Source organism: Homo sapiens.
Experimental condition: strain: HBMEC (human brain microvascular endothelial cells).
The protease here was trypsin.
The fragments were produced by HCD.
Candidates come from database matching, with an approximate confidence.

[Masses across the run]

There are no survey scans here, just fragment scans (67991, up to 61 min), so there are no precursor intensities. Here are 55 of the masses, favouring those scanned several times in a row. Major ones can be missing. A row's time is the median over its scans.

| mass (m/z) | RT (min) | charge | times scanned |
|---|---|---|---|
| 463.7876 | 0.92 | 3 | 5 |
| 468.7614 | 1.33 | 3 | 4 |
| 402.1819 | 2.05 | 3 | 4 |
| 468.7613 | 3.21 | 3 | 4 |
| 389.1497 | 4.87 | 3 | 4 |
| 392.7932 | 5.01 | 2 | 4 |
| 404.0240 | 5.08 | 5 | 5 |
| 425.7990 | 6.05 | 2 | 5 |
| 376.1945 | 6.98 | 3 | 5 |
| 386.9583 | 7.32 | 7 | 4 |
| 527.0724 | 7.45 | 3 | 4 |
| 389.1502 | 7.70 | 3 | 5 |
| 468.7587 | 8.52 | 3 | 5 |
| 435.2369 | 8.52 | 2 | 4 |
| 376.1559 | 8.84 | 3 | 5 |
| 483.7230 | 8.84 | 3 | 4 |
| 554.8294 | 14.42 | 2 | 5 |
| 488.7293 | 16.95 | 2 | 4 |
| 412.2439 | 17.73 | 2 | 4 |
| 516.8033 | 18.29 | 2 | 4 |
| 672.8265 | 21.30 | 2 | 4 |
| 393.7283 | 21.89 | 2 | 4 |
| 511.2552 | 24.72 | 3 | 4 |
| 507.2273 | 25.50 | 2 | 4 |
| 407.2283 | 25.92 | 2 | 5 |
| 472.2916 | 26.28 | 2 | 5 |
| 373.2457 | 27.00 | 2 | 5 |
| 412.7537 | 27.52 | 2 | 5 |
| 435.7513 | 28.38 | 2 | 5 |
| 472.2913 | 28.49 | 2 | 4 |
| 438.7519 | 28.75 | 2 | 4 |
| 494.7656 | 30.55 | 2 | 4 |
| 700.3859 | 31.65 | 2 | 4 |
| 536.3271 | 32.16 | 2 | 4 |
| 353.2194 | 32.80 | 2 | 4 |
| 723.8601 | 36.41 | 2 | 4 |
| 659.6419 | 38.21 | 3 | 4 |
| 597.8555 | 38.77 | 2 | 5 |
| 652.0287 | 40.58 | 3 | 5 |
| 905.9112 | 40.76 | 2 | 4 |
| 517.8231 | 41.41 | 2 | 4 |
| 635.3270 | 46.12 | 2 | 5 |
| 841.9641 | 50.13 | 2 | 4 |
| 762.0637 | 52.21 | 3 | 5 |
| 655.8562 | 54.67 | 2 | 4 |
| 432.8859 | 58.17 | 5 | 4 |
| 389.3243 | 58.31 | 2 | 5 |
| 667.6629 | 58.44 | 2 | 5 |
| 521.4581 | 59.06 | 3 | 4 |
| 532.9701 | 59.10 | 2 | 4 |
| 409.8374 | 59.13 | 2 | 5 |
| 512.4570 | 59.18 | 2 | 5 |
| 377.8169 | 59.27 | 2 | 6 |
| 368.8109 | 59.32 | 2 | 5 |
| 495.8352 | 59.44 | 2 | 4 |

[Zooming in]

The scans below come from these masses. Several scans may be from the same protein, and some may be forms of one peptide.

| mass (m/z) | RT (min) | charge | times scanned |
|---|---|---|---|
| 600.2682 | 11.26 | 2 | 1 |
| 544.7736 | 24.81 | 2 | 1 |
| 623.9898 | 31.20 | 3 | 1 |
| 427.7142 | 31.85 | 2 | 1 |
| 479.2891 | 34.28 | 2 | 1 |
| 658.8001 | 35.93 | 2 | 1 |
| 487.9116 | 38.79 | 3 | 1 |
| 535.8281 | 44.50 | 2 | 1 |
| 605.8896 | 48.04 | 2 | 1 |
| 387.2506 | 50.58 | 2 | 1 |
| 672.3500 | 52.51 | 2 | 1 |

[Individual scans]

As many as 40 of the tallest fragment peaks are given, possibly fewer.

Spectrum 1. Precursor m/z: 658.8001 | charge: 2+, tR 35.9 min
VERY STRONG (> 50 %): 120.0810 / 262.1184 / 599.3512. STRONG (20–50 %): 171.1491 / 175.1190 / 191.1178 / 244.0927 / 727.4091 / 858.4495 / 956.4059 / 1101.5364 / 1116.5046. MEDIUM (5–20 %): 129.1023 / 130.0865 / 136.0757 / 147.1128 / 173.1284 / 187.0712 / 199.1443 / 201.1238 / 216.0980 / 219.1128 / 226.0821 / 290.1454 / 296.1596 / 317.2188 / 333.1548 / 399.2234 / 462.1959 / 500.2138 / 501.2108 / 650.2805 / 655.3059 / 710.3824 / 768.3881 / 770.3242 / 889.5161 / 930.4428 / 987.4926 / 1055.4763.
Assigned peaks: 147.1128 [y1], 770.3242 [y7], 956.4059 [y8], 1055.4763 [y9], 262.1184 [b2], 129.1023 [y1-H2O], 130.0865 [y1-NH3], 650.2805 [prec-NH3++], 120.0810 [imm(F)]
Rank 1: FNVWDTAGQEK plus a sodium ion in place of a proton (+21.982 Da), site not determined
Conf.: uncertain, 40%

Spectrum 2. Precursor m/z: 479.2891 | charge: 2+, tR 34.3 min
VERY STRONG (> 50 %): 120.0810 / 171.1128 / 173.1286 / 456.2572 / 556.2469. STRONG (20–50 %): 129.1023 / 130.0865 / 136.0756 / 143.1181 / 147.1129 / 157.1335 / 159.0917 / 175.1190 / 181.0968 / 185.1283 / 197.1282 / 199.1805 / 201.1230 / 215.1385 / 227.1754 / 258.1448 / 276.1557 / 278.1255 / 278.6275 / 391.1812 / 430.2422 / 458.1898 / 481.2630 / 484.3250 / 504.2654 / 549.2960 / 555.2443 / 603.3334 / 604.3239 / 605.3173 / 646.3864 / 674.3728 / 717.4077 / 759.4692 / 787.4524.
Assigned peaks: 147.1129 [y1], 276.1557 [y2], 391.1812 [y3], 504.2654 [y4], 603.3334 [y5], 674.3728 [y6], 787.4524 [y7], 171.1128 [b2], 129.1023 [y1-H2O], 130.0865 [y1-NH3], 258.1448 [y2-H2O], 143.1181 [a2]
Rank 1: VALAVIDEK
Conf.: probable, 90%

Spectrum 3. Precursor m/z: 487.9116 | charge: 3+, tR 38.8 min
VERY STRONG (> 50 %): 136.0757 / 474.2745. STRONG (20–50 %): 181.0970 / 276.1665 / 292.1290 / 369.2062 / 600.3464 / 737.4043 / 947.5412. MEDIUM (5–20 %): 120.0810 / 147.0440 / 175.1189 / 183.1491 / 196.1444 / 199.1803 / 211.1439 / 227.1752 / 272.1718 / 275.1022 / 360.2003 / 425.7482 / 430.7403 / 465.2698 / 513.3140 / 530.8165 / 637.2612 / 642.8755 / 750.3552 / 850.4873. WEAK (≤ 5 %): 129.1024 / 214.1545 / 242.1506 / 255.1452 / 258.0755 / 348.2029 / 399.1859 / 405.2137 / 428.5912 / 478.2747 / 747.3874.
Assigned peaks: 175.1189 [y1], 276.1665 [y2], 637.2612 [y5], 292.1290 [b2], 405.2137 [b3], 275.1022 [b2-NH3], 136.0757 [imm(Y)]
Rank 1: YQLLGHIDMDTR
Conf.: secure, 99%

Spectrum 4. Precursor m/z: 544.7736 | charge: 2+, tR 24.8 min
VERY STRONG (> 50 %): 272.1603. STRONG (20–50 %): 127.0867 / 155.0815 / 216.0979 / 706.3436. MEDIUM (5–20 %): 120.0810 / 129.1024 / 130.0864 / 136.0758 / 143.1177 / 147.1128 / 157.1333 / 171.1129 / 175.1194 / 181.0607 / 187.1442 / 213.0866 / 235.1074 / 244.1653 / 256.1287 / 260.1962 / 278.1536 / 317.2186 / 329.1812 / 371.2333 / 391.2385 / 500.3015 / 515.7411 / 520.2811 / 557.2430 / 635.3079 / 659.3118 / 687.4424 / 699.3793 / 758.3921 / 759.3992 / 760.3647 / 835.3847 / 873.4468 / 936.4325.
Assigned peaks: 147.1128 [y1], 244.1653 [y2], 659.3118 [y5], 760.3647 [y6], 873.4468 [y7], 216.0979 [b2], 329.1812 [b3], 129.1024 [y1-H2O], 130.0864 [y1-NH3]
Rank 1: SQITWDNPK
Conf.: secure, 99%
Looks chimeric with: GPTEADELMK/2 at m/z 545.76, with 155.0815 [b2], 256.1287 [b3], 278.1536 [y2], 391.2385 [y3], 520.2811 [y4], 635.3079 [y5], 706.3436 [y6], 835.3847 [y7], 936.4325 [y8]

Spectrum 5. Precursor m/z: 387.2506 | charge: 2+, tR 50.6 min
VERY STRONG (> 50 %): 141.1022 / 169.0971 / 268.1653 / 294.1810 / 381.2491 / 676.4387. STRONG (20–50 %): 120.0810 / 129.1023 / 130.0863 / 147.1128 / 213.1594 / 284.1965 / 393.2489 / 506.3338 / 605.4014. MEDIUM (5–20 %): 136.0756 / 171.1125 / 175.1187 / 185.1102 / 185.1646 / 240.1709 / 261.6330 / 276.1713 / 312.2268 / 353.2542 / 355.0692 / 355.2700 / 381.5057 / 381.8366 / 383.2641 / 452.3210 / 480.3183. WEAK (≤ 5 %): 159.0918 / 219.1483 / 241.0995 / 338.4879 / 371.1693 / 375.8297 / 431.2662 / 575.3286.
Assigned peaks: 147.1128 [y1], 294.1810 [y2], 393.2489 [y3], 506.3338 [y4], 605.4014 [y5], 676.4387 [y6], 169.0971 [b2], 268.1653 [b3], 381.2491 [b4], 480.3183 [b5], 129.1023 [y1-H2O], 130.0863 [y1-NH3], 276.1713 [y2-H2O], 141.1022 [a2], 240.1709 [a3], 353.2542 [a4], 452.3210 [a5], 171.1125 [int. AV], 185.1646 [int. VL-CO], 213.1594 [int. VL], 284.1965 [int. AVL], 312.2268 [int. VLV], 383.2641 [int. AVLV], 120.0810 [imm(F)]
Rank 1: PAVLVFK
Conf.: secure, 99%

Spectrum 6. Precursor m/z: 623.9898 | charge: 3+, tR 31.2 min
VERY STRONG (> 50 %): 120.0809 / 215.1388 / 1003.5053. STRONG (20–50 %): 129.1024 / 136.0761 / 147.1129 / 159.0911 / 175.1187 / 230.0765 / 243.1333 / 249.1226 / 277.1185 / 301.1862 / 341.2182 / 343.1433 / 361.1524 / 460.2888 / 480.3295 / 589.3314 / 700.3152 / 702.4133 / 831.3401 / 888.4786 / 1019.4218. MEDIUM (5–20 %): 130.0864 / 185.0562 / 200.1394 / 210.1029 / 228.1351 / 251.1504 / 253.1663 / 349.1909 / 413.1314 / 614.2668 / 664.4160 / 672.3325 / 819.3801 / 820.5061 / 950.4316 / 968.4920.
Assigned peaks: 147.1129 [y1], 819.3801 [y6], 950.4316 [y7], 480.3295 [b4], 664.4160 [b6], 129.1024 [y1-H2O], 130.0864 [y1-NH3], 253.1663 [b2-NH3], 175.1187 [b3-H2O++], 120.0809 [imm(F)]
Rank 1: IRPLPSQQMFEHMQK
Conf.: probable, 90%

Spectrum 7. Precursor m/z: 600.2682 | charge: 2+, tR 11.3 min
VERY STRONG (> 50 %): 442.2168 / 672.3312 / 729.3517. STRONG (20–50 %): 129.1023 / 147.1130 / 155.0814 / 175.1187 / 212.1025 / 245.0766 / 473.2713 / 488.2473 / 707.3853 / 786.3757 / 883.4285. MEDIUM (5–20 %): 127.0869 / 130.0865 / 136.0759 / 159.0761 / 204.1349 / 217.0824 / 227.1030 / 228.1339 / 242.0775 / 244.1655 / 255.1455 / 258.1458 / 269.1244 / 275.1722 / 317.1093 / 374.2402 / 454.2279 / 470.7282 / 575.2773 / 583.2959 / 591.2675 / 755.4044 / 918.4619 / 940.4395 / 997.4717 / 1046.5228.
Assigned peaks: 175.1187 [y1], 488.2473 [y4], 575.2773 [y5], 672.3312 [y6], 729.3517 [y7], 786.3757 [y8], 883.4285 [y9], 442.2168 [y9++], 940.4395 [y10], 470.7282 [y10++], 997.4717 [y11], 317.1093 [b4], 242.0775 [b3-H2O], 591.2675 [prec-H2O++], 127.0869 [int. GP-CO], 155.0814 [int. GP], 212.1025 [int. GGP], 217.0824 [int. SE], 269.1244 [int. GGPG]
Rank 1: DSGGPGGPSPSER
Conf.: secure, 99%

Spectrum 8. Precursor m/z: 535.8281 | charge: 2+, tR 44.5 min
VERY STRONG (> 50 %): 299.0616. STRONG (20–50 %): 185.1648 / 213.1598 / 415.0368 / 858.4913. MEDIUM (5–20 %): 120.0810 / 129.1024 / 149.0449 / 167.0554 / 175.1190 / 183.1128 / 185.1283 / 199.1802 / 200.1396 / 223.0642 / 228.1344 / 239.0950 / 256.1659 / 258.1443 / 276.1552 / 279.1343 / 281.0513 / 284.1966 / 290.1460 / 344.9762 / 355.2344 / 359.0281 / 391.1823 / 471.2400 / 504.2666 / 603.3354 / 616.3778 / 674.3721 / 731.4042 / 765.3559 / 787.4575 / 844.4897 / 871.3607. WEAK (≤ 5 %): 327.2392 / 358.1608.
Against scan 2, this peptide measures about 113.08 Da heavier. The peaks in common include that scan's y2, y3, y4, y5, y6 and y7. Shifted by that mass: that scan's b2 to 284.1966 (b3 here).
Assigned peaks: 276.1552 [y2], 391.1823 [y3], 504.2666 [y4], 603.3354 [y5], 674.3721 [y6], 787.4575 [y7], 858.4913 [y8], 213.1598 [b2], 284.1966 [b3], 129.1024 [y1-H2O], 258.1443 [y2-H2O], 185.1648 [a2], 256.1659 [int. ALA], 355.2344 [int. VALA], 358.1608 [int. IDE]
Rank 1: LVALAVIDEK
Conf.: secure, 99%

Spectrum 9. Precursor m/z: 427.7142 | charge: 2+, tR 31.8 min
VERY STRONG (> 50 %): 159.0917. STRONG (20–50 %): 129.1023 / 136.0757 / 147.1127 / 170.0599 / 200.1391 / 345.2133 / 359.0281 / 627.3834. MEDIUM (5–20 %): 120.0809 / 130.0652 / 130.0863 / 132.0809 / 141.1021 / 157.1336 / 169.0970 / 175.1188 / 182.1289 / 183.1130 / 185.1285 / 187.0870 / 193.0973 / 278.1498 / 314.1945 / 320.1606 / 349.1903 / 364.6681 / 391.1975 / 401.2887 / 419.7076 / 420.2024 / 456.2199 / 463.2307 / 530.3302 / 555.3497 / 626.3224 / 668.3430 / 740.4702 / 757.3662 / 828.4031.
Assigned peaks: 147.1127 [y1], 278.1498 [y2], 349.1903 [y3], 668.3430 [y6], 129.1023 [y1-H2O], 130.0863 [y1-NH3], 320.1606 [int. GYV], 391.1975 [int. GYVA], 136.0757 [imm(Y)], 159.0917 [imm(W)]
Rank 1: WGYVAMK
Conf.: probable, 90%

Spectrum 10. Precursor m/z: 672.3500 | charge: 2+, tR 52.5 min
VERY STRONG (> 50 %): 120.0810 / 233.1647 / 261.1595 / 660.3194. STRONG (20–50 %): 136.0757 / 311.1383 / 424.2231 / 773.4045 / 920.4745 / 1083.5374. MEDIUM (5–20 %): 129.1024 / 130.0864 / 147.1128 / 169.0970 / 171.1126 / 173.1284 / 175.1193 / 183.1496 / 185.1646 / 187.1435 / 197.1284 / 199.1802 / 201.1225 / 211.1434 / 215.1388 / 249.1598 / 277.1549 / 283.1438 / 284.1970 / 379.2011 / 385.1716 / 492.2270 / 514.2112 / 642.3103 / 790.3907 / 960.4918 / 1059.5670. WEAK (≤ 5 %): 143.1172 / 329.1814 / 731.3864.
Assigned peaks: 147.1128 [y1], 492.2270 [y4], 660.3194 [y6], 773.4045 [y7], 920.4745 [y8], 1083.5374 [y9], 261.1595 [b2], 424.2231 [b3], 129.1024 [y1-H2O], 130.0864 [y1-NH3], 642.3103 [y6-H2O], 233.1647 [a2], 169.0970 [int. PA], 183.1496 [int. LP-CO], 211.1434 [int. LP], 249.1598 [int. LY-CO], 277.1549 [int. LY], 283.1438 [int. YF-CO], 311.1383 [int. YF], 385.1716 [int. PASE], 514.2112 [int. PASEE], 120.0810 [imm(F)], 136.0757 [imm(Y)]
Rank 1: FLYFLPASEEK
Conf.: secure, 99%

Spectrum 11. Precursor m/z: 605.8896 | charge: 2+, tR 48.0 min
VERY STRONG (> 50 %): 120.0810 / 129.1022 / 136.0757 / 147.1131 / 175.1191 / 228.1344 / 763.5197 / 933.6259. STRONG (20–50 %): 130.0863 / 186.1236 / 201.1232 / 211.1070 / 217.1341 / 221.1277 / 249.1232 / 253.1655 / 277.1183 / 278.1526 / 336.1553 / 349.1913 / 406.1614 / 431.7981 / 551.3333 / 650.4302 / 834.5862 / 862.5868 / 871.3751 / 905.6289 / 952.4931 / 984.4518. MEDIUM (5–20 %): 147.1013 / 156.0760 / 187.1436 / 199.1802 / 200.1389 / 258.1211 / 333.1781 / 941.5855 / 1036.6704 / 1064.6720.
Assigned peaks: 147.1131 [y1], 278.1526 [y2], 349.1913 [y3], 941.5855 [y9], 650.4302 [b6], 763.5197 [b7], 862.5868 [b8], 431.7981 [b8++], 933.6259 [b9], 1064.6720 [b10], 129.1022 [y1-H2O], 130.0863 [y1-NH3], 253.1655 [b2-NH3], 905.6289 [a9], 1036.6704 [a10]
Rank 1: LRPLGLLVAMK
Conf.: secure, 99%

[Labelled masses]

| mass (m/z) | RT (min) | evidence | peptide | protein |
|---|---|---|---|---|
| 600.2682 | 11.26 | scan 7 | DSGGPGGPSPSER | EGLN1 |
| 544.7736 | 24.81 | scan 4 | SQITWDNPK | DYNC2H1 |
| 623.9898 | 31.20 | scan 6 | IRPLPSQQMFEHMQK | TMX3 |
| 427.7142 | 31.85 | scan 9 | WGYVAMK | SOAT1 |
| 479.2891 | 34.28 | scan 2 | VALAVIDEK | TMX3 |
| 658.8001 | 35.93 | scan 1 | FNVWDTAGQEK + a sodium ion in place of a proton (+21.982 Da) (site open) (only a guess) | RAN, if the peptide is right |
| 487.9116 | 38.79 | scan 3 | YQLLGHIDMDTR | DYNC2H1 |
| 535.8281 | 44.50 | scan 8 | LVALAVIDEK | TMX3 |
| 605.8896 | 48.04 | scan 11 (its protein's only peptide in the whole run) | LRPLGLLVAMK | CD320 (rests on one peptide) |
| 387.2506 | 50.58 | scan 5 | PAVLVFK | TMX3 |
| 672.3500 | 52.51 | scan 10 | FLYFLPASEEK | DYNC2H1 |

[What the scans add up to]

- Scans 2, 5, 6 and 8: 4 peptides of Protein disulfide-isomerase TMX3 (TMX3, Q96JJ7). These scans cover residues 134-148, 198-204 and 248-257 of its 454 residues.
- Scans 3, 4 and 10: 3 peptides of Cytoplasmic dynein 2 heavy chain 1 (DYNC2H1, Q8NCM8). These scans cover residues 344-354, 661-669 and 2016-2027 of its 4307 residues.